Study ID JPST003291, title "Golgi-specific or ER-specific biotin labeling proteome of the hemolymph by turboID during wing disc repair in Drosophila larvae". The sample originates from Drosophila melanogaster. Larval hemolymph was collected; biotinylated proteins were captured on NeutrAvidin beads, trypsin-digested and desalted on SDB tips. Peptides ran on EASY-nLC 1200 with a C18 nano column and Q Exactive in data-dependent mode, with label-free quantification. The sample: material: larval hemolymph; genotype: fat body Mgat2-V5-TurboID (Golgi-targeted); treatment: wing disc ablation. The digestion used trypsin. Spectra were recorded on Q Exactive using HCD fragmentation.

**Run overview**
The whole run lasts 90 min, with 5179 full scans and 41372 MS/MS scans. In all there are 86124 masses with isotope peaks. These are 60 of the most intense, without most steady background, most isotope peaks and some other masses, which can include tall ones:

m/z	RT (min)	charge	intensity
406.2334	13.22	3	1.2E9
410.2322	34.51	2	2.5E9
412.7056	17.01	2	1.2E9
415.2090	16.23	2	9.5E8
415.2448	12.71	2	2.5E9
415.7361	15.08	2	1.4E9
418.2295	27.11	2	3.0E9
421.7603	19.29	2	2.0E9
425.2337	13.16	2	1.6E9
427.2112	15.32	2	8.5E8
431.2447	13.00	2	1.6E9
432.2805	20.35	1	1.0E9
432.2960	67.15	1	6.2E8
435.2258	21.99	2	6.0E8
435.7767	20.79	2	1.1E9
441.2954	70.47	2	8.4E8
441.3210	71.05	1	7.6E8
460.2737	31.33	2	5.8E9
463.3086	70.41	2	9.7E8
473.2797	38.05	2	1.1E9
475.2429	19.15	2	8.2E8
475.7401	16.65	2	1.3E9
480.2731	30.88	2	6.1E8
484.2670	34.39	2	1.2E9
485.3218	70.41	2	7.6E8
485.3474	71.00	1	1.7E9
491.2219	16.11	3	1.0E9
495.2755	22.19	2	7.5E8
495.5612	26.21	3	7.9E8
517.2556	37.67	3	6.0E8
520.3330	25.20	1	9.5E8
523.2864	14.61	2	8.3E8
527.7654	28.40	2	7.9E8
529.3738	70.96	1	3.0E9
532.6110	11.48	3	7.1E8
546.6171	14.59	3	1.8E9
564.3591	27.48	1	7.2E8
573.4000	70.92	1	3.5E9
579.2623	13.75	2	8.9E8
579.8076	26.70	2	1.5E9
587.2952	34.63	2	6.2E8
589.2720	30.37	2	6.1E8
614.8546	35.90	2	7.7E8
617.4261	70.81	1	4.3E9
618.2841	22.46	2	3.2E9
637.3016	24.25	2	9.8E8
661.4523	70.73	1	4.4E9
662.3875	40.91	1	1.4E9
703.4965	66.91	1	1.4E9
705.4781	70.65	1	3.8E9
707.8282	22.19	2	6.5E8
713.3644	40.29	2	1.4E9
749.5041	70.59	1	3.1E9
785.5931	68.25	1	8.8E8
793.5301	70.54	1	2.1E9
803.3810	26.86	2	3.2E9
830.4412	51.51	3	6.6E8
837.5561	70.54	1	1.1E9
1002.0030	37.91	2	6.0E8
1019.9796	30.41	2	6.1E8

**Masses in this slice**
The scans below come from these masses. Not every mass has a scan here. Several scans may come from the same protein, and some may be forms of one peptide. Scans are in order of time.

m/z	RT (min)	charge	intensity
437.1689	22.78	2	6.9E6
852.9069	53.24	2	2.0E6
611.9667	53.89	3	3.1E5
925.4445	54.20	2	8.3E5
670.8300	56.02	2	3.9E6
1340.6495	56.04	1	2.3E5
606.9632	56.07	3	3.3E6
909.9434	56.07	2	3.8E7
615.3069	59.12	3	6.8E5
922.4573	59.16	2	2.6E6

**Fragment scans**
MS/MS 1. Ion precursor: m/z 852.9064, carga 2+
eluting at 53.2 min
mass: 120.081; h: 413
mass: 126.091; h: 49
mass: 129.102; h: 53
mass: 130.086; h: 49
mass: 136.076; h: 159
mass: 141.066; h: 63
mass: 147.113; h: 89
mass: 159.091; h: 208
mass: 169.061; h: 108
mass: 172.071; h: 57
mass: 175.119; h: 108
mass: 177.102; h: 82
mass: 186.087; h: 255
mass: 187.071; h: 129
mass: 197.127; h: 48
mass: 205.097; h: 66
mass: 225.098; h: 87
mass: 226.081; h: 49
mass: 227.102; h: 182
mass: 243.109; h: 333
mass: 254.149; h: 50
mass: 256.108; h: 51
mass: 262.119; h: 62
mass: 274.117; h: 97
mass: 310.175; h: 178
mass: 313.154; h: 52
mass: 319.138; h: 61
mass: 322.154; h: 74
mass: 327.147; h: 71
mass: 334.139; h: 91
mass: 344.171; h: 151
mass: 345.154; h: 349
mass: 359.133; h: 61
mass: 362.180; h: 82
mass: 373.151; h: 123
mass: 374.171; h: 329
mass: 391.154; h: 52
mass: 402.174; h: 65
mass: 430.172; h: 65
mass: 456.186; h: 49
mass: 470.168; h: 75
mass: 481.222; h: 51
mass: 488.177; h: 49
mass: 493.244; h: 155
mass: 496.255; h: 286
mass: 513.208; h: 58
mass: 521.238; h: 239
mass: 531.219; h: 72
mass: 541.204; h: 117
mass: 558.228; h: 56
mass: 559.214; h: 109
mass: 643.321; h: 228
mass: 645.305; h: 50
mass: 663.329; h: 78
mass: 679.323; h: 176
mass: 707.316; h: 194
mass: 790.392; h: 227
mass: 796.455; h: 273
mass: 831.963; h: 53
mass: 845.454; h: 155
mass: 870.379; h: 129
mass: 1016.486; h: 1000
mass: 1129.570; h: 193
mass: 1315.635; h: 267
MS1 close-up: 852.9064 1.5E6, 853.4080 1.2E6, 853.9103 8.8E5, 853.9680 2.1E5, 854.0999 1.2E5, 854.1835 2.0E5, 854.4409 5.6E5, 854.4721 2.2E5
ID: ANGFGEIPEFFWYK
Estimated confidence: very high, 98%
From: Larval serum protein 1 gamma chain (Lsp1gamma, P11997)
Fragment ions:
m/z 1016.486: y(7)
m/z 120.081: Imm-F
m/z 243.109: b(3)
m/z 374.171: int(PEF)
m/z 496.255: y(3)
m/z 1315.635: y(10)
m/z 186.087: b(2)
m/z 521.238: int(PEFF)
m/z 643.321: y(4)
m/z 790.392: y(5)
m/z 159.091: Imm-W
m/z 707.316: int(PEFFW)
m/z 1129.570: y(8)
m/z 227.102: int(PE)
m/z 310.175: y(2)
m/z 136.076: Imm-Y
m/z 187.071: int(GE)
m/z 870.379: int(PEFFWY)
m/z 373.151: b(4)-NH3
m/z 559.214: b(6)-NH3
m/z 169.061: b(2)-NH3
m/z 334.139: int(FGE)
m/z 147.113: y(1)
m/z 225.098: b(3)-H2O
m/z 177.102: int(GF-CO)
m/z 205.097: int(GF)
m/z 430.172: b(5)-NH3
m/z 262.119: int(GFG)
m/z 319.138: int(NGF)
m/z 172.071: int(NG)
m/z 558.228: b(6)-H2O
m/z 129.102: y(1)-H2O
m/z 481.222: int(FFW)
m/z 226.081: b(3)-NH3
m/z 130.086: y(1)-NH3

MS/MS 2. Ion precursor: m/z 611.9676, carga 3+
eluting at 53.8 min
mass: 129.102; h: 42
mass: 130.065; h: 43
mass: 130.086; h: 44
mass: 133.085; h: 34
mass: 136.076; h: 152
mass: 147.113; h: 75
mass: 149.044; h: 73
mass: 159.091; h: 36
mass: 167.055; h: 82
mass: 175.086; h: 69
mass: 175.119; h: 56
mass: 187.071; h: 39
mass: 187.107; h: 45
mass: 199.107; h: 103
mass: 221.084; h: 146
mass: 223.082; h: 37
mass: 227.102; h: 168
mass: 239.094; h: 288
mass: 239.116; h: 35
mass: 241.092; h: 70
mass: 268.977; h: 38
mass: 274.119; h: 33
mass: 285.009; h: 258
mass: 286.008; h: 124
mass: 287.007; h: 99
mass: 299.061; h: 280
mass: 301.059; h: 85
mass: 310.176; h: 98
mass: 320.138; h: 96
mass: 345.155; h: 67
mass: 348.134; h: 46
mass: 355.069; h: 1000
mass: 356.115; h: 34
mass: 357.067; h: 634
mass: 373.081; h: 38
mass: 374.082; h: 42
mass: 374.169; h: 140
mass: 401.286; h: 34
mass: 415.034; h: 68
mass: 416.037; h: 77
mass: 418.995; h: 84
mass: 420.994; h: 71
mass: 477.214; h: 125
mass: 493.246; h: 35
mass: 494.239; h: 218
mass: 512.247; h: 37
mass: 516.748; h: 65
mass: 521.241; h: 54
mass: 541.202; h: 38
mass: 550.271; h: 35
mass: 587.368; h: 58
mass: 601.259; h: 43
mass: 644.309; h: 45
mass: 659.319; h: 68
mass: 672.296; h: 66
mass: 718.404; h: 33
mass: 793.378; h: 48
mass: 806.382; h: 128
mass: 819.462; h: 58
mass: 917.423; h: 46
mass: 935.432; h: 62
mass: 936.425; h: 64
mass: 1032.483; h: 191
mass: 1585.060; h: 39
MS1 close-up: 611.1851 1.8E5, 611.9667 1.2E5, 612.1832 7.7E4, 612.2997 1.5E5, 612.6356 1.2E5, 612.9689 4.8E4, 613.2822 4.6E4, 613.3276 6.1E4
ID: LANGFGEIPEFFW[Oxidation]YK
Estimated confidence: high, 90%
From: Larval serum protein 1 gamma chain (Lsp1gamma, P11997)
Fragment ions:
m/z 494.239: y(3)-H2O
m/z 1032.483: y(7)
m/z 136.076: Imm-Y
m/z 806.382: y(5)
m/z 310.176: y(2)
m/z 147.113: y(1)
m/z 659.319: y(4)
m/z 672.296: b(7)-NH3
m/z 516.748: y(7)++
m/z 935.432: y(6)
m/z 917.423: y(6)-H2O
m/z 130.086: y(1)-NH3
m/z 129.102: y(1)-H2O
m/z 512.247: y(3)
m/z 159.091: Imm-W

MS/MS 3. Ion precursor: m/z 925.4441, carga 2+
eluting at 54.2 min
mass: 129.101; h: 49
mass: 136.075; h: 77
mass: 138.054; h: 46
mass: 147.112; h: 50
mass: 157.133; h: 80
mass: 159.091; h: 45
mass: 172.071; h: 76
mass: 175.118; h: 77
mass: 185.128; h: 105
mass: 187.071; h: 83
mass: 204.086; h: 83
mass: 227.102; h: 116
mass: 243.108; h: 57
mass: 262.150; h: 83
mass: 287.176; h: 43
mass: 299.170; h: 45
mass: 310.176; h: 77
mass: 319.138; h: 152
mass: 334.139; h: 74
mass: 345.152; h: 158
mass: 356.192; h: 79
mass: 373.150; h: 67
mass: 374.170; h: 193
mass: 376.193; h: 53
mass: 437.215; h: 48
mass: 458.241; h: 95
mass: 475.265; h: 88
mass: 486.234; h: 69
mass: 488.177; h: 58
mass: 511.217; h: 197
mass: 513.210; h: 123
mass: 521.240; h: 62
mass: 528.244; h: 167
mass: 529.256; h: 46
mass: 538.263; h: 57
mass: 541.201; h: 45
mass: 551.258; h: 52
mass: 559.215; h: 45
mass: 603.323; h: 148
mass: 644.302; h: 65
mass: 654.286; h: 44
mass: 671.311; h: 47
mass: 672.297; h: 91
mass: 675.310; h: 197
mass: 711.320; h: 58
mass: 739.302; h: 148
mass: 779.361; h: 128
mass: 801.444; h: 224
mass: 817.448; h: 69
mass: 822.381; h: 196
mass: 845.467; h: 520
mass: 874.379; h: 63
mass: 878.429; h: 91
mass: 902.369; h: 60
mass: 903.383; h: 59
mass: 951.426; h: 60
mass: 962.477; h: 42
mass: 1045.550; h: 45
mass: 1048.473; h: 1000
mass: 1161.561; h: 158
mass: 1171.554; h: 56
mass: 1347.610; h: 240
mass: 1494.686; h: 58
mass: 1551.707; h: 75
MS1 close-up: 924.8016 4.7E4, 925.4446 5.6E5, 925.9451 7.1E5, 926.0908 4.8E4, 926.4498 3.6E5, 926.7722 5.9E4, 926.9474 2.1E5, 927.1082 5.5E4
Compared with scan 2, the neutral mass is about 15.99 Da heavier. The peaks in common include scan 2's y(1) and y(2). Moved by the same mass: that scan's y(3) to 528.244, y(4) to 675.310, y(5) to 822.381, y(6) to 951.426, y(7) to 1048.473.
ID: LANGFGEIPEFFW[Dioxidation]YK
Estimated confidence: high, 90%
From: Larval serum protein 1 gamma chain (Lsp1gamma, P11997)
Fragment ions:
m/z 1048.473: y(7)
m/z 1347.610: y(10)
m/z 675.310: y(4)
m/z 511.217: y(3)-NH3
m/z 822.381: y(5)
m/z 374.170: int(PEF)
m/z 528.244: y(3)
m/z 1161.561: y(8)
m/z 319.138: int(NGF)
m/z 739.302: int(PEFFW[Dioxidation])
m/z 513.210: int(FFW[Dioxidation])
m/z 227.102: int(PE)
m/z 185.128: b(2)
m/z 672.297: b(7)-NH3
m/z 187.071: int(GE)
m/z 157.133: a(2)
m/z 356.192: b(4)
m/z 310.176: y(2)
m/z 136.075: Imm-Y
m/z 172.071: int(NG)
m/z 1551.707: y(12)
m/z 334.139: int(FGE)
m/z 486.234: b(5)-NH3
m/z 521.240: int(PEFF)
m/z 951.426: y(6)
m/z 902.369: int(PEFFW[Dioxidation]Y)
m/z 1494.686: y(11)
m/z 243.108: int(ANG)
m/z 147.112: y(1)
m/z 129.101: y(1)-H2O
m/z 671.311: b(7)-H2O
m/z 299.170: b(3)
m/z 159.091: Imm-W

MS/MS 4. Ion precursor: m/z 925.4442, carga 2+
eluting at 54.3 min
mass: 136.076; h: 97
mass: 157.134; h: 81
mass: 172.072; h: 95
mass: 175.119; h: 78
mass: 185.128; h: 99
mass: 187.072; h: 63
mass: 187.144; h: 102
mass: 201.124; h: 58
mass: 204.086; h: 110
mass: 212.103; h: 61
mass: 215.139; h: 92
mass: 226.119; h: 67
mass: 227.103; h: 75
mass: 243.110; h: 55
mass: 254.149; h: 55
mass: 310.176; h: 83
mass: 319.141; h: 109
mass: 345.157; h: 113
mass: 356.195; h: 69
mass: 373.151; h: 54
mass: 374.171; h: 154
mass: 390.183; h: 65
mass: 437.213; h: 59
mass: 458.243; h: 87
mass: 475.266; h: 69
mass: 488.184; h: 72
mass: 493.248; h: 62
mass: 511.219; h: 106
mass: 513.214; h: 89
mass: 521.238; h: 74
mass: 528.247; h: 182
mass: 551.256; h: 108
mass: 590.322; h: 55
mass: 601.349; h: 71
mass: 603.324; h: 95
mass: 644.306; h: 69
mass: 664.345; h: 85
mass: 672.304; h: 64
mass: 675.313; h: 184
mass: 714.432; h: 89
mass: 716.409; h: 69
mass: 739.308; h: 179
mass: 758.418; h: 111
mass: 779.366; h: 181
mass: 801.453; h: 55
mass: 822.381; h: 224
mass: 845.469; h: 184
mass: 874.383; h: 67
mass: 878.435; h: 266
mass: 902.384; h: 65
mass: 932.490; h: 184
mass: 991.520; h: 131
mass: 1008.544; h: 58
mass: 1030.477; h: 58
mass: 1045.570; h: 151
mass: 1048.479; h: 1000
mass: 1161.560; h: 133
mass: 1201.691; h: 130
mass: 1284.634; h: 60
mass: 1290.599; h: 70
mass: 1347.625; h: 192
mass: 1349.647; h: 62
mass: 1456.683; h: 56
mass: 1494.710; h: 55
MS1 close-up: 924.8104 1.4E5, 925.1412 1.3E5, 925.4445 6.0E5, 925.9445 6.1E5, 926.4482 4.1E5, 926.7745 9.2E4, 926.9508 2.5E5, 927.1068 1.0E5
Same precursor as scan 3 and at about the same time. Recurring here: scan 3's b(4), y(2), y(3), y(4), y(5), y(7), y(8) and y(10).
ID: LANGFGEIPEFFW[Dioxidation]YK
Estimated confidence: high, 90%
From: Larval serum protein 1 gamma chain (Lsp1gamma, P11997)
Fragment ions:
m/z 1048.479: y(7)
m/z 822.381: y(5)
m/z 1347.625: y(10)
m/z 675.313: y(4)
m/z 528.247: y(3)
m/z 739.308: int(PEFFW[Dioxidation])
m/z 374.171: int(PEF)
m/z 1161.560: y(8)
m/z 319.141: int(NGF)
m/z 511.219: y(3)-NH3
m/z 185.128: b(2)
m/z 136.076: Imm-Y
m/z 513.214: int(FFW[Dioxidation])
m/z 310.176: y(2)
m/z 157.134: a(2)
m/z 521.238: int(PEFF)
m/z 1290.599: y(9)
m/z 356.195: b(4)
m/z 672.304: b(7)-NH3
m/z 243.110: int(ANG)

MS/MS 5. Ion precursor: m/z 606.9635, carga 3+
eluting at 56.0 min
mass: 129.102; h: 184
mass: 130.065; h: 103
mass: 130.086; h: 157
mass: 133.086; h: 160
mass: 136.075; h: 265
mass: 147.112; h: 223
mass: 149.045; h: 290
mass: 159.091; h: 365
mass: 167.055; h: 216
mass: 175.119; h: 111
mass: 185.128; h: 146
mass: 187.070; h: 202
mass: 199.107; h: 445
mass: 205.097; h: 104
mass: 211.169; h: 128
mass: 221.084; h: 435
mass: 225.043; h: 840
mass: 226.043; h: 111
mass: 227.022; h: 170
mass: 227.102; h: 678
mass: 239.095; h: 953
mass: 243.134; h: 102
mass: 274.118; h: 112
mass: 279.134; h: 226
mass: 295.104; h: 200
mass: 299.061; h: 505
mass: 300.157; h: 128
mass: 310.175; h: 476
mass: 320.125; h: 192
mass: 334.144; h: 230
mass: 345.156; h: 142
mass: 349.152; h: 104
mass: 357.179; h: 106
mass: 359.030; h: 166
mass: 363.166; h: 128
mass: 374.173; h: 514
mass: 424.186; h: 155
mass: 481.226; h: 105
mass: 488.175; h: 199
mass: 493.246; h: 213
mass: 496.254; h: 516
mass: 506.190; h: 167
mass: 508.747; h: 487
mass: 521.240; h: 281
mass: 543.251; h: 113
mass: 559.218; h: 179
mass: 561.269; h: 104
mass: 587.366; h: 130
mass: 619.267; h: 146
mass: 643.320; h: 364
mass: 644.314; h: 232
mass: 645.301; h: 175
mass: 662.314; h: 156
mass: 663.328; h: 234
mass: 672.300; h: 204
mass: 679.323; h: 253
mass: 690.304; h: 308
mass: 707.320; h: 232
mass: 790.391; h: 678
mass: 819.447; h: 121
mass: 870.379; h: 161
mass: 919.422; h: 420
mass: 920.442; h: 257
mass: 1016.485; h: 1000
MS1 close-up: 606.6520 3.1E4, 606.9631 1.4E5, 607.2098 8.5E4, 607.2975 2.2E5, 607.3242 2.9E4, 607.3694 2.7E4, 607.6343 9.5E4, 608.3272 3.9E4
Compared with scan 3, this peptide measures about 31.00 Da lighter. Shared peaks include scan 3's b(2), y(1) and y(2).
ID: LAN[Deamidated]GFGEIPEFFWYK
Estimated confidence: very high, 98%
From: Larval serum protein 1 gamma chain (Lsp1gamma, P11997)
Fragment ions:
m/z 1016.485: y(7)
m/z 790.391: y(5)
m/z 496.254: y(3)
m/z 374.173: int(PEF)
m/z 508.747: y(7)++
m/z 310.175: y(2)
m/z 919.422: y(6)
m/z 159.091: Imm-W
m/z 643.320: y(4)
m/z 690.304: b(7)
m/z 521.240: int(PEFF)
m/z 136.075: Imm-Y
m/z 707.320: int(PEFFW)
m/z 147.112: y(1)
m/z 672.300: b(7)-H2O
m/z 320.125: int(N[Deamidated]GF)
m/z 129.102: y(1)-H2O
m/z 870.379: int(PEFFWY)
m/z 130.086: y(1)-NH3
m/z 662.314: a(7)
m/z 424.186: int(EFF)
m/z 185.128: b(2)
m/z 300.157: b(3)
m/z 543.251: b(6)-H2O
m/z 357.179: b(4)
m/z 561.269: b(6)

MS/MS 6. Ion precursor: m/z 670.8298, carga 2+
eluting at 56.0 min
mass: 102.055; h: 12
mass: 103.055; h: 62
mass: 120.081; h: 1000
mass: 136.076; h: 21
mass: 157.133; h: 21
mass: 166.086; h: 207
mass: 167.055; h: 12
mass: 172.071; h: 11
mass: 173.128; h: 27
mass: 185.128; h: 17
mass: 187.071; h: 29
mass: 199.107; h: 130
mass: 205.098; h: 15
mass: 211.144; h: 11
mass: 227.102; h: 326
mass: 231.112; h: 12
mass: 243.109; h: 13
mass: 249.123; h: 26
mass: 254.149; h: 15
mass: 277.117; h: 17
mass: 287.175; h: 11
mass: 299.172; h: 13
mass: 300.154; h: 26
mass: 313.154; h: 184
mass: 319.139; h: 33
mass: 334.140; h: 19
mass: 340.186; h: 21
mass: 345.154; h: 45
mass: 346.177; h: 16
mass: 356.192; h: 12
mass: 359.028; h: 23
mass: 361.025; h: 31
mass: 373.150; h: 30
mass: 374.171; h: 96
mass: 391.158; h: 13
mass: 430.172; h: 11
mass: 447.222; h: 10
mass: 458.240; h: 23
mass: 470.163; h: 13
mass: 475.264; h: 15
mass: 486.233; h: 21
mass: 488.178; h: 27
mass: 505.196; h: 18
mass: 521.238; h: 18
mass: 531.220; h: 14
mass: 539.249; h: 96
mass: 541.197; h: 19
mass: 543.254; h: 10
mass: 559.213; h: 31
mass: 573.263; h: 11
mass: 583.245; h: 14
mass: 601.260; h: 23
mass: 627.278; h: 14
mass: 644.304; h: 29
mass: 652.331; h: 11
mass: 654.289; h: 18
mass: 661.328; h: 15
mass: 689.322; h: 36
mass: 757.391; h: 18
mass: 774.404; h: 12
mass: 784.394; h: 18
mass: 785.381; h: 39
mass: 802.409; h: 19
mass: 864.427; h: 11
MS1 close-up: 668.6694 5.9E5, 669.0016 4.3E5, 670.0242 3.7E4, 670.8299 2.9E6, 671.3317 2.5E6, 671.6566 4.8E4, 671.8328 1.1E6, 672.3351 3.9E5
Compared with scan 2, this peptide measures about 493.24 Da lighter. Moved by the same mass: that scan's y(4) to 166.086 (y(1) here), y(5) to 313.154 (y(2) here), y(7) to 539.249 (y(4) here).
ID: LANGFGEIPEFF
Estimated confidence: very high, 99%
From: Larval serum protein 1 gamma chain (Lsp1gamma, P11997)
Fragment ions:
m/z 120.081: Imm-F
m/z 227.102: int(PE)
m/z 166.086: y(1)
m/z 313.154: y(2)
m/z 199.107: int(PE-CO)
m/z 539.249: y(4)
m/z 374.171: int(PEF)
m/z 785.381: b(8)-NH3
m/z 689.322: b(7)
m/z 319.139: int(NGF)
m/z 187.071: int(GE)
m/z 249.123: int(EF-CO)
m/z 300.154: int(GEI)
m/z 157.133: a(2)
m/z 340.186: int(EIP)
m/z 486.233: b(5)-NH3
m/z 334.140: int(FGE)
m/z 802.409: b(8)
m/z 784.394: b(8)-H2O
m/z 521.238: y(4)-H2O
m/z 277.117: int(EF)
m/z 185.128: b(2)
m/z 661.328: a(7)
m/z 205.098: int(GF)
m/z 243.109: int(ANG)
m/z 299.172: b(3)
m/z 391.158: int(GFGE)
m/z 356.192: b(4)
m/z 102.055: Imm-E
m/z 652.331: y(5)
m/z 211.144: int(IP)
m/z 172.071: int(NG)
m/z 543.254: b(6)-NH3
m/z 447.222: int(FGEI)

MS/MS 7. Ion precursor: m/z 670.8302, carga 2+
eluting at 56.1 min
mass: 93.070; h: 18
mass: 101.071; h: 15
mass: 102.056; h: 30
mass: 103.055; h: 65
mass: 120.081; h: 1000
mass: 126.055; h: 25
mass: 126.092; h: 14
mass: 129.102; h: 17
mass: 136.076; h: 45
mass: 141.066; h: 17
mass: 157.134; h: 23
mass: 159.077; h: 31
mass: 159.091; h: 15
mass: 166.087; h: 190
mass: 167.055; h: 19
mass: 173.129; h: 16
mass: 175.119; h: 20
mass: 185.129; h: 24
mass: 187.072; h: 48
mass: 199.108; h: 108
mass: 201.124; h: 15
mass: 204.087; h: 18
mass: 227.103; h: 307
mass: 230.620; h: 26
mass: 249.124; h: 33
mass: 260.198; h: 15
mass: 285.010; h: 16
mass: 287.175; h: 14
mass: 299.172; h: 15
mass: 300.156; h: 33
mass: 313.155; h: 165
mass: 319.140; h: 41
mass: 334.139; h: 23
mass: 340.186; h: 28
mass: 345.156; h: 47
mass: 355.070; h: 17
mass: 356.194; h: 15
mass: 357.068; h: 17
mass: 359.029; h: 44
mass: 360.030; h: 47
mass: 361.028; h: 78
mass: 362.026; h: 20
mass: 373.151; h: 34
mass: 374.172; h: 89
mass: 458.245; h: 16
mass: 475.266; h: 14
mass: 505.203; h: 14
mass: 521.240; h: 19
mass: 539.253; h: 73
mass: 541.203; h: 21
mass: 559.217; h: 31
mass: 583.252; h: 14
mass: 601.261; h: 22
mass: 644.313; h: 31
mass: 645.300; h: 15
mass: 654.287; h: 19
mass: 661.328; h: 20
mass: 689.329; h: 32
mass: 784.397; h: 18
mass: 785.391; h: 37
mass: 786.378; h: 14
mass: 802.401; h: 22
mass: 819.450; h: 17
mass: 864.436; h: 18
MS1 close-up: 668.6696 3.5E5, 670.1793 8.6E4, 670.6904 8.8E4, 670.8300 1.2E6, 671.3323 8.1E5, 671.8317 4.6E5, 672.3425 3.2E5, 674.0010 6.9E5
Same precursor as scan 6 and at about the same time. Recurring here: that scan's b(2), b(3), b(4), b(7), y(1), y(2) and y(4).
ID: LANGFGEIPEFF
Estimated confidence: very high, 99%
From: Larval serum protein 1 gamma chain (Lsp1gamma, P11997)
Fragment ions:
m/z 120.081: Imm-F
m/z 227.103: int(PE)
m/z 166.087: y(1)
m/z 313.155: y(2)
m/z 199.108: int(PE-CO)
m/z 374.172: int(PEF)
m/z 539.253: y(4)
m/z 187.072: int(GE)
m/z 319.140: int(NGF)
m/z 785.391: b(8)-NH3
m/z 300.156: int(GEI)
m/z 689.329: b(7)
m/z 159.077: int(GE-CO)
m/z 102.056: Imm-E
m/z 340.186: int(EIP)
m/z 185.129: b(2)
m/z 157.134: a(2)
m/z 334.139: int(FGE)
m/z 661.328: a(7)
m/z 521.240: y(4)-H2O
m/z 784.397: b(8)-H2O
m/z 356.194: b(4)
m/z 299.172: b(3)

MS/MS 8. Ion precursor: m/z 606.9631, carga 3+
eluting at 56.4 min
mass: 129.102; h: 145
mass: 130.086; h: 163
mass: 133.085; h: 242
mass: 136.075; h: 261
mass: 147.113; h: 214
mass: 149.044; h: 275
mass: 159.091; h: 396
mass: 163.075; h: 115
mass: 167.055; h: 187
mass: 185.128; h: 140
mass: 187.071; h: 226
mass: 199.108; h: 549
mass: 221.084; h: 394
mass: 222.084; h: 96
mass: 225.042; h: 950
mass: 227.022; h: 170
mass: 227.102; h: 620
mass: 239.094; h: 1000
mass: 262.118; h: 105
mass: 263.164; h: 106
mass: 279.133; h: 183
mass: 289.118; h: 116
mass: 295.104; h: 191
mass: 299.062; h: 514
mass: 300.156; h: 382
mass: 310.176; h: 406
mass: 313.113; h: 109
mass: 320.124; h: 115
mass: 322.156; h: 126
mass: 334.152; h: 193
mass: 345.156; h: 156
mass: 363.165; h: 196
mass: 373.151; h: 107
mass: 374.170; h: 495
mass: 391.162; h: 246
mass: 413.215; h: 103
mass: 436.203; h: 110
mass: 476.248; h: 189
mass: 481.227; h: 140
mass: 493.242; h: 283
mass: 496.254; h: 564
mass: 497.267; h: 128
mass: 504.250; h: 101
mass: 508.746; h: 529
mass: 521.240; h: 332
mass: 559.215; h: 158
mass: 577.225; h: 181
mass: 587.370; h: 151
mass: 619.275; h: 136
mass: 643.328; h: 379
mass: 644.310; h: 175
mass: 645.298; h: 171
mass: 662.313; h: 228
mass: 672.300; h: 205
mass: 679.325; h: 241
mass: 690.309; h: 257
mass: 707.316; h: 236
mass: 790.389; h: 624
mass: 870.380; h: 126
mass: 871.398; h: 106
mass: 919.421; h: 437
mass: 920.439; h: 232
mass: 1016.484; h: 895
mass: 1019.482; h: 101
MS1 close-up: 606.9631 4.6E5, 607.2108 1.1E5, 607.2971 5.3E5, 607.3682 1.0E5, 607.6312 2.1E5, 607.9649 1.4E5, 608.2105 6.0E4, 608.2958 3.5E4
The same precursor as scan 5 and at about the same time. Recurring here: scan 5's y(1), y(2), y(3), y(4), y(5), y(6), y(7) and y(7)++.
ID: LAN[Deamidated]GFGEIPEFFWYK
Estimated confidence: very high, 98%
From: Larval serum protein 1 gamma chain (Lsp1gamma, P11997)
Fragment ions:
m/z 1016.484: y(7)
m/z 790.389: y(5)
m/z 496.254: y(3)
m/z 508.746: y(7)++
m/z 374.170: int(PEF)
m/z 919.421: y(6)
m/z 310.176: y(2)
m/z 159.091: Imm-W
m/z 300.156: b(3)
m/z 643.328: y(4)
m/z 521.240: int(PEFF)
m/z 136.075: Imm-Y
m/z 690.309: b(7)
m/z 391.162: int(AN[Deamidated]GF)
m/z 707.316: int(PEFFW)
m/z 662.313: a(7)
m/z 147.113: y(1)
m/z 672.300: b(7)-H2O
m/z 476.248: a(5)
m/z 130.086: y(1)-NH3
m/z 129.102: y(1)-H2O
m/z 185.128: b(2)
m/z 870.380: int(PEFFWY)
m/z 320.124: int(N[Deamidated]GF)
m/z 262.118: int(GFG)
m/z 504.250: b(5)

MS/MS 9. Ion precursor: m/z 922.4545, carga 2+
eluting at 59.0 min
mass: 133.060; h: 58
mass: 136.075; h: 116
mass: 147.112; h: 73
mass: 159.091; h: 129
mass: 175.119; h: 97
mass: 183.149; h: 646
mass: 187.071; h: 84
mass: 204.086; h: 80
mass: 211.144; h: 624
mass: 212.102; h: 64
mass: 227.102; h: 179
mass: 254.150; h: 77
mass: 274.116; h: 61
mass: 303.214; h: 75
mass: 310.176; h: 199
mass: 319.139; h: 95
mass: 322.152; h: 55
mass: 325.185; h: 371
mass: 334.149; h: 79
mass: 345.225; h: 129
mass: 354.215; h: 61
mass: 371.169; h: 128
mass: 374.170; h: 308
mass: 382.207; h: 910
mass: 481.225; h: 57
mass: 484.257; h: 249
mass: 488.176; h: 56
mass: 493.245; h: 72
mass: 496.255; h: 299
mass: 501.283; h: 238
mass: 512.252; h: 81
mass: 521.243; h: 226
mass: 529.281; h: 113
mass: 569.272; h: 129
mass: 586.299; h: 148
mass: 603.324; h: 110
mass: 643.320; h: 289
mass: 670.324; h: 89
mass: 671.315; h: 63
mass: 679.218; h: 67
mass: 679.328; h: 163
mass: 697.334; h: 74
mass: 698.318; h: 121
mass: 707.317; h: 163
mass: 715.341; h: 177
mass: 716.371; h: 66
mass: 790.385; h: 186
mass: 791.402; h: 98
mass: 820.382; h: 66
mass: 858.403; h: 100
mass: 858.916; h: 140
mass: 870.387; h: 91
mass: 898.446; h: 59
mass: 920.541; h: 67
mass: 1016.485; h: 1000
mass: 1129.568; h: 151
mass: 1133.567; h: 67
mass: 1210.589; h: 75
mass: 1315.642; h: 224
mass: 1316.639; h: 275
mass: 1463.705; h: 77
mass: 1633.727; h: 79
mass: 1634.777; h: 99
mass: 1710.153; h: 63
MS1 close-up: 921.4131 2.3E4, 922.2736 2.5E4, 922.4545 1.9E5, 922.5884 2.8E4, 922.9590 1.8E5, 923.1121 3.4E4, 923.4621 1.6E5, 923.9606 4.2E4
Against scan 5, the neutral mass is about 25.03 Da heavier. The peaks in common include that scan's y(1), y(2), y(3), y(4), y(5) and y(7). Shifted by that mass: that scan's b(3) to 325.185, b(4) to 382.207, b(6) to 586.299, b(7) to 715.341.
ID: [Delta:H(2)C(2)]-LANGFGEIPEFFWYK
Estimated confidence: high, 90%
From: Larval serum protein 1 gamma chain (Lsp1gamma, P11997)
Fragment ions:
m/z 1016.485: y(7)
m/z 382.207: b(4)
m/z 183.149: a(2)
m/z 211.144: b(2)
m/z 325.185: b(3)
m/z 374.170: int(PEF)
m/z 496.255: y(3)
m/z 643.320: y(4)
m/z 1316.639: y(10) isotope
m/z 501.283: a(5)
m/z 1315.642: y(10)
m/z 310.176: y(2)
m/z 790.385: y(5)
m/z 227.102: int(PE)
m/z 715.341: b(7)
m/z 707.317: int(PEFFW)
m/z 1129.568: y(8)
m/z 586.299: b(6)
m/z 159.091: Imm-W
m/z 569.272: b(6)-NH3
m/z 698.318: b(7)-NH3
m/z 136.075: Imm-Y
m/z 529.281: b(5)
m/z 319.139: int(NGF)
m/z 187.071: int(GE)
m/z 512.252: b(5)-NH3
m/z 697.334: b(7)-H2O
m/z 147.112: y(1)
m/z 354.215: a(4)
m/z 481.225: int(FFW)

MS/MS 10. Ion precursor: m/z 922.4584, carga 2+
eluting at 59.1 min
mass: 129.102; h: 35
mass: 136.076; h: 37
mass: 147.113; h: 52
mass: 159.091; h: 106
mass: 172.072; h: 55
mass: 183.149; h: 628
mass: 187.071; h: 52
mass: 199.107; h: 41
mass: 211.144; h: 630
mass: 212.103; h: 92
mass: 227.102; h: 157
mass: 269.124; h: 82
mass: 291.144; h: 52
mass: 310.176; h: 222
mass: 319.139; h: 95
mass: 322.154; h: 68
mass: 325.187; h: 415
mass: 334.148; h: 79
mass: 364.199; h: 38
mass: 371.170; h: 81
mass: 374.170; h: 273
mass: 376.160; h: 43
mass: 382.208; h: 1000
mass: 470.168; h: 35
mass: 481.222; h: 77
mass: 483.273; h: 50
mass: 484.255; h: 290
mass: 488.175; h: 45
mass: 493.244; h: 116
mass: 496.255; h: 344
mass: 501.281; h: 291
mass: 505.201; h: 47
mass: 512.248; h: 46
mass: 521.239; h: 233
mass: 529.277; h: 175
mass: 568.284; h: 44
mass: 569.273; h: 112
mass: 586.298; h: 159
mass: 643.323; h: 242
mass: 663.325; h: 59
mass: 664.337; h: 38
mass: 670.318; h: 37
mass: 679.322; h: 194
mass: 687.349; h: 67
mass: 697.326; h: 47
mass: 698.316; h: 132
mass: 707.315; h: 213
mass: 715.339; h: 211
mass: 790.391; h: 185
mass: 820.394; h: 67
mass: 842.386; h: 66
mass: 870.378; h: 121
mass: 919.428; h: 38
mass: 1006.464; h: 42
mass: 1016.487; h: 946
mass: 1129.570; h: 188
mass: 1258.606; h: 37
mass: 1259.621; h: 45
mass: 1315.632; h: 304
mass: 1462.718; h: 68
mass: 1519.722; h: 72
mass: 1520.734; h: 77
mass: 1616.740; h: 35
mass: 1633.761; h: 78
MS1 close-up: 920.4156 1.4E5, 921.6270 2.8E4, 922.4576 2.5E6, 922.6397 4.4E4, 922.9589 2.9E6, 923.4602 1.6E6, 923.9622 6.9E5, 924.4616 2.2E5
Same precursor as scan 9 and at about the same time. Shared peaks include scan 9's y(1), y(2), y(3), y(4), y(5), y(7), y(8) and y(10).
ID: [Delta:H(2)C(2)]-LANGFGEIPEFFWYK
Estimated confidence: moderate, 80%
From: Larval serum protein 1 gamma chain (Lsp1gamma, P11997), if the peptide is right
Fragment ions:
m/z 382.208: b(4)
m/z 1016.487: y(7)
m/z 211.144: b(2)
m/z 183.149: a(2)
m/z 325.187: b(3)
m/z 496.255: y(3)
m/z 1315.632: y(10)
m/z 501.281: a(5)
m/z 374.170: int(PEF)
m/z 643.323: y(4)
m/z 521.239: int(PEFF)
m/z 310.176: y(2)
m/z 707.315: int(PEFFW)
m/z 715.339: b(7)
m/z 1129.570: y(8)
m/z 790.391: y(5)
m/z 529.277: b(5)
m/z 586.298: b(6)
m/z 227.102: int(PE)
m/z 698.316: b(7)-NH3
m/z 870.378: int(PEFFWY)
m/z 569.273: b(6)-NH3
m/z 159.091: Imm-W
m/z 319.139: int(NGF)
m/z 1633.761: y(13)
m/z 1520.734: y(12) isotope
m/z 481.222: int(FFW)
m/z 1519.722: y(12)
m/z 687.349: a(7)
m/z 172.072: int(NG)
m/z 147.113: y(1)
m/z 187.071: int(GE)
m/z 697.326: b(7)-H2O
m/z 512.248: b(5)-NH3
m/z 568.284: b(6)-H2O
m/z 376.160: int(NGFG)
m/z 199.107: int(PE-CO)
m/z 364.199: b(4)-H2O
m/z 919.428: y(6)
m/z 136.076: Imm-Y
m/z 1258.606: y(9)
m/z 1616.740: y(13)-NH3
m/z 129.102: y(1)-H2O

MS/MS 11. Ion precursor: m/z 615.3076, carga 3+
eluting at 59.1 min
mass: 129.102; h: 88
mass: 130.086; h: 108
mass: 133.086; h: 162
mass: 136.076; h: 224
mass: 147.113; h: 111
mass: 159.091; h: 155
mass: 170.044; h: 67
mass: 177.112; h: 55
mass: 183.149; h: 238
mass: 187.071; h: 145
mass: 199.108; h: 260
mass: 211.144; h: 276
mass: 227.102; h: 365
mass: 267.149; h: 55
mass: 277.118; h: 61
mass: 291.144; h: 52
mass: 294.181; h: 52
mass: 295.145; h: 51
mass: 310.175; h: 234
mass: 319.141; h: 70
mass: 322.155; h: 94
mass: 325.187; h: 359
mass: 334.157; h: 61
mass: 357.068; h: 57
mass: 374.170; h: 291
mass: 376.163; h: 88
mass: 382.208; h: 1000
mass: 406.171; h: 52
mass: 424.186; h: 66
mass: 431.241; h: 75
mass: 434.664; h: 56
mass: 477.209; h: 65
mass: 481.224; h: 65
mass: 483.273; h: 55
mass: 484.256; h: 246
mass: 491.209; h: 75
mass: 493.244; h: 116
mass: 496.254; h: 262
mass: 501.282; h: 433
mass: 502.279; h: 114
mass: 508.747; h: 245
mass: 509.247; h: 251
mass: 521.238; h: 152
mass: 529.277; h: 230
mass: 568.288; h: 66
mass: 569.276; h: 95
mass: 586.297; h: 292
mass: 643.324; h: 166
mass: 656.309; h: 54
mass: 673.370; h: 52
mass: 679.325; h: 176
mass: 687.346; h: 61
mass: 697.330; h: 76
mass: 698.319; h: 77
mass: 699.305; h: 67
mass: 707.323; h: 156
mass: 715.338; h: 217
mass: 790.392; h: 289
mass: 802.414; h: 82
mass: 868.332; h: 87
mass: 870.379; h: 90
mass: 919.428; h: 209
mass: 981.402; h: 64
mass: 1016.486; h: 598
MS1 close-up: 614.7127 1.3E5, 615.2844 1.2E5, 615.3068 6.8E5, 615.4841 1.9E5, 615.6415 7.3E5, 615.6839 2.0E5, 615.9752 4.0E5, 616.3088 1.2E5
Same neutral mass as scan 9, at another charge and at about the same time. Shared peaks include that scan's b(6), b(7), y(1), y(2), y(3), y(4), y(5) and y(7).
ID: [Delta:H(2)C(2)]-LANGFGEIPEFFWYK
Estimated confidence: high, 90%
From: Larval serum protein 1 gamma chain (Lsp1gamma, P11997)
Fragment ions:
m/z 382.208: b(4)
m/z 1016.486: y(7)
m/z 501.282: a(5)
m/z 227.102: int(PE)
m/z 325.187: b(3)
m/z 586.297: b(6)
m/z 374.170: int(PEF)
m/z 790.392: y(5)
m/z 211.144: b(2)
m/z 496.254: y(3)
m/z 199.108: int(PE-CO)
m/z 509.247: y(7)++ isotope
m/z 508.747: y(7)++
m/z 183.149: a(2)
m/z 310.175: y(2)
m/z 529.277: b(5)
m/z 136.076: Imm-Y
m/z 715.338: b(7)
m/z 919.428: y(6)
m/z 643.324: y(4)
m/z 159.091: Imm-W
m/z 521.238: int(PEFF)
m/z 187.071: int(GE)
m/z 147.113: y(1)
m/z 130.086: y(1)-NH3
m/z 569.276: b(6)-NH3
m/z 870.379: int(PEFFWY)
m/z 129.102: y(1)-H2O
m/z 376.163: int(NGFG)
m/z 698.319: b(7)-NH3
m/z 697.330: b(7)-H2O
m/z 319.141: int(NGF)
m/z 568.288: b(6)-H2O
m/z 424.186: int(EFF)
m/z 481.224: int(FFW)
m/z 277.118: int(EF)
m/z 687.346: a(7)
m/z 334.157: int(FW)
m/z 267.149: int(FF-CO)
m/z 295.145: int(FF)

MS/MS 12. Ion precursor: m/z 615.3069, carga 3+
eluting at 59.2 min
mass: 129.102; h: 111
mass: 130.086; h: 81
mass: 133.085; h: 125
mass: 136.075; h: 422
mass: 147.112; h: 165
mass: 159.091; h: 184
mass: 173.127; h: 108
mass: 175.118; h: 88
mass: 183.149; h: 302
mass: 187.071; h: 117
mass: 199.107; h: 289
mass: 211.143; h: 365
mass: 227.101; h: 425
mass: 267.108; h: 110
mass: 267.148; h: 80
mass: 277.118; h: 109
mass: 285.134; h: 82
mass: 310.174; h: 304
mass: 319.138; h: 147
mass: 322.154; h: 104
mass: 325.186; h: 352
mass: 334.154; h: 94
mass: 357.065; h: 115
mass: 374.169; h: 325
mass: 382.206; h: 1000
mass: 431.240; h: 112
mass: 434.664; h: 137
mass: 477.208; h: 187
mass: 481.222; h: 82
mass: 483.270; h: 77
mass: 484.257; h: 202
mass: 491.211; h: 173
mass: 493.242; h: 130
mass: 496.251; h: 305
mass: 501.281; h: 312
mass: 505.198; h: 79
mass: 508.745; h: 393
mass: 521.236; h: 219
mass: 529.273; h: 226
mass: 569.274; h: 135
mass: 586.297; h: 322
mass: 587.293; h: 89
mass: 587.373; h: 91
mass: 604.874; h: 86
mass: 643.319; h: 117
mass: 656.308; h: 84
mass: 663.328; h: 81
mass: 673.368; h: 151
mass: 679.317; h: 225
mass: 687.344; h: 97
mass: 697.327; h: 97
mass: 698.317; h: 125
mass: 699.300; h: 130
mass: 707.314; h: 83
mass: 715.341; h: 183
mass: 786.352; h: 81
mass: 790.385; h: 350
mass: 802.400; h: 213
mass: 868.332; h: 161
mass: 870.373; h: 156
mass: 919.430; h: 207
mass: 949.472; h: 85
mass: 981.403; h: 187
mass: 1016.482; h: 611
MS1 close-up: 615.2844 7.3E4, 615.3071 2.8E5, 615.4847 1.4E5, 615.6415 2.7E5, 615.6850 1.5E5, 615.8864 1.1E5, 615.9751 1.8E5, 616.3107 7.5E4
Same precursor as scan 11 and at about the same time. Shared peaks include that scan's y(1), y(2), y(3), y(4), y(5), y(6), y(7) and y(7)++.
ID: [Delta:H(2)C(2)]-LANGFGEIPEFFWYK
Estimated confidence: high, 90%
From: Larval serum protein 1 gamma chain (Lsp1gamma, P11997)
Fragment ions:
m/z 382.206: b(4)
m/z 1016.482: y(7)
m/z 227.101: int(PE)
m/z 136.075: Imm-Y
m/z 508.745: y(7)++
m/z 211.143: b(2)
m/z 325.186: b(3)
m/z 790.385: y(5)
m/z 374.169: int(PEF)
m/z 586.297: b(6)
m/z 501.281: a(5)
m/z 496.251: y(3)
m/z 310.174: y(2)
m/z 183.149: a(2)
m/z 199.107: int(PE-CO)
m/z 529.273: b(5)
m/z 521.236: int(PEFF)
m/z 919.430: y(6)
m/z 159.091: Imm-W
m/z 715.341: b(7)
m/z 147.112: y(1)
m/z 870.373: int(PEFFWY)
m/z 319.138: int(NGF)
m/z 569.274: b(6)-NH3
m/z 698.317: b(7)-NH3
m/z 187.071: int(GE)
m/z 643.319: y(4)
m/z 129.102: y(1)-H2O
m/z 277.118: int(EF)
m/z 697.327: b(7)-H2O
m/z 687.344: a(7)
m/z 334.154: int(FW)
m/z 707.314: int(PEFFW)
m/z 481.222: int(FFW)
m/z 130.086: y(1)-NH3

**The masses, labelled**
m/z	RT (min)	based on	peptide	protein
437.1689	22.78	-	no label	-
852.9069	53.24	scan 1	ANGFGEIPEFFWYK	Lsp1gamma
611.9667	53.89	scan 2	LANGFGEIPEFFW[Oxidation]YK	Lsp1gamma
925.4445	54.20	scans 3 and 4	LANGFGEIPEFFW[Dioxidation]YK	Lsp1gamma
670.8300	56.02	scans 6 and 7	LANGFGEIPEFF	Lsp1gamma
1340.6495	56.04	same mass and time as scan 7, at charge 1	LANGFGEIPEFF	Lsp1gamma
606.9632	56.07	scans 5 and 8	LAN[Deamidated]GFGEIPEFFWYK	Lsp1gamma
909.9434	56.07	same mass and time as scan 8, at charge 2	LAN[Deamidated]GFGEIPEFFWYK	Lsp1gamma
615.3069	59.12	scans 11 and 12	[Delta:H(2)C(2)]-LANGFGEIPEFFWYK	Lsp1gamma
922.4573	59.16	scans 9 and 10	[Delta:H(2)C(2)]-LANGFGEIPEFFWYK	Lsp1gamma

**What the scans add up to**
- Scans 1, 2, 3, 4, 5, 6, 7, 8, 9, 11 and 12: 3 peptides of Larval serum protein 1 gamma chain (Lsp1gamma, P11997). These scans cover residues 337-351 of its 772 residues. Scan 10 may belong here too.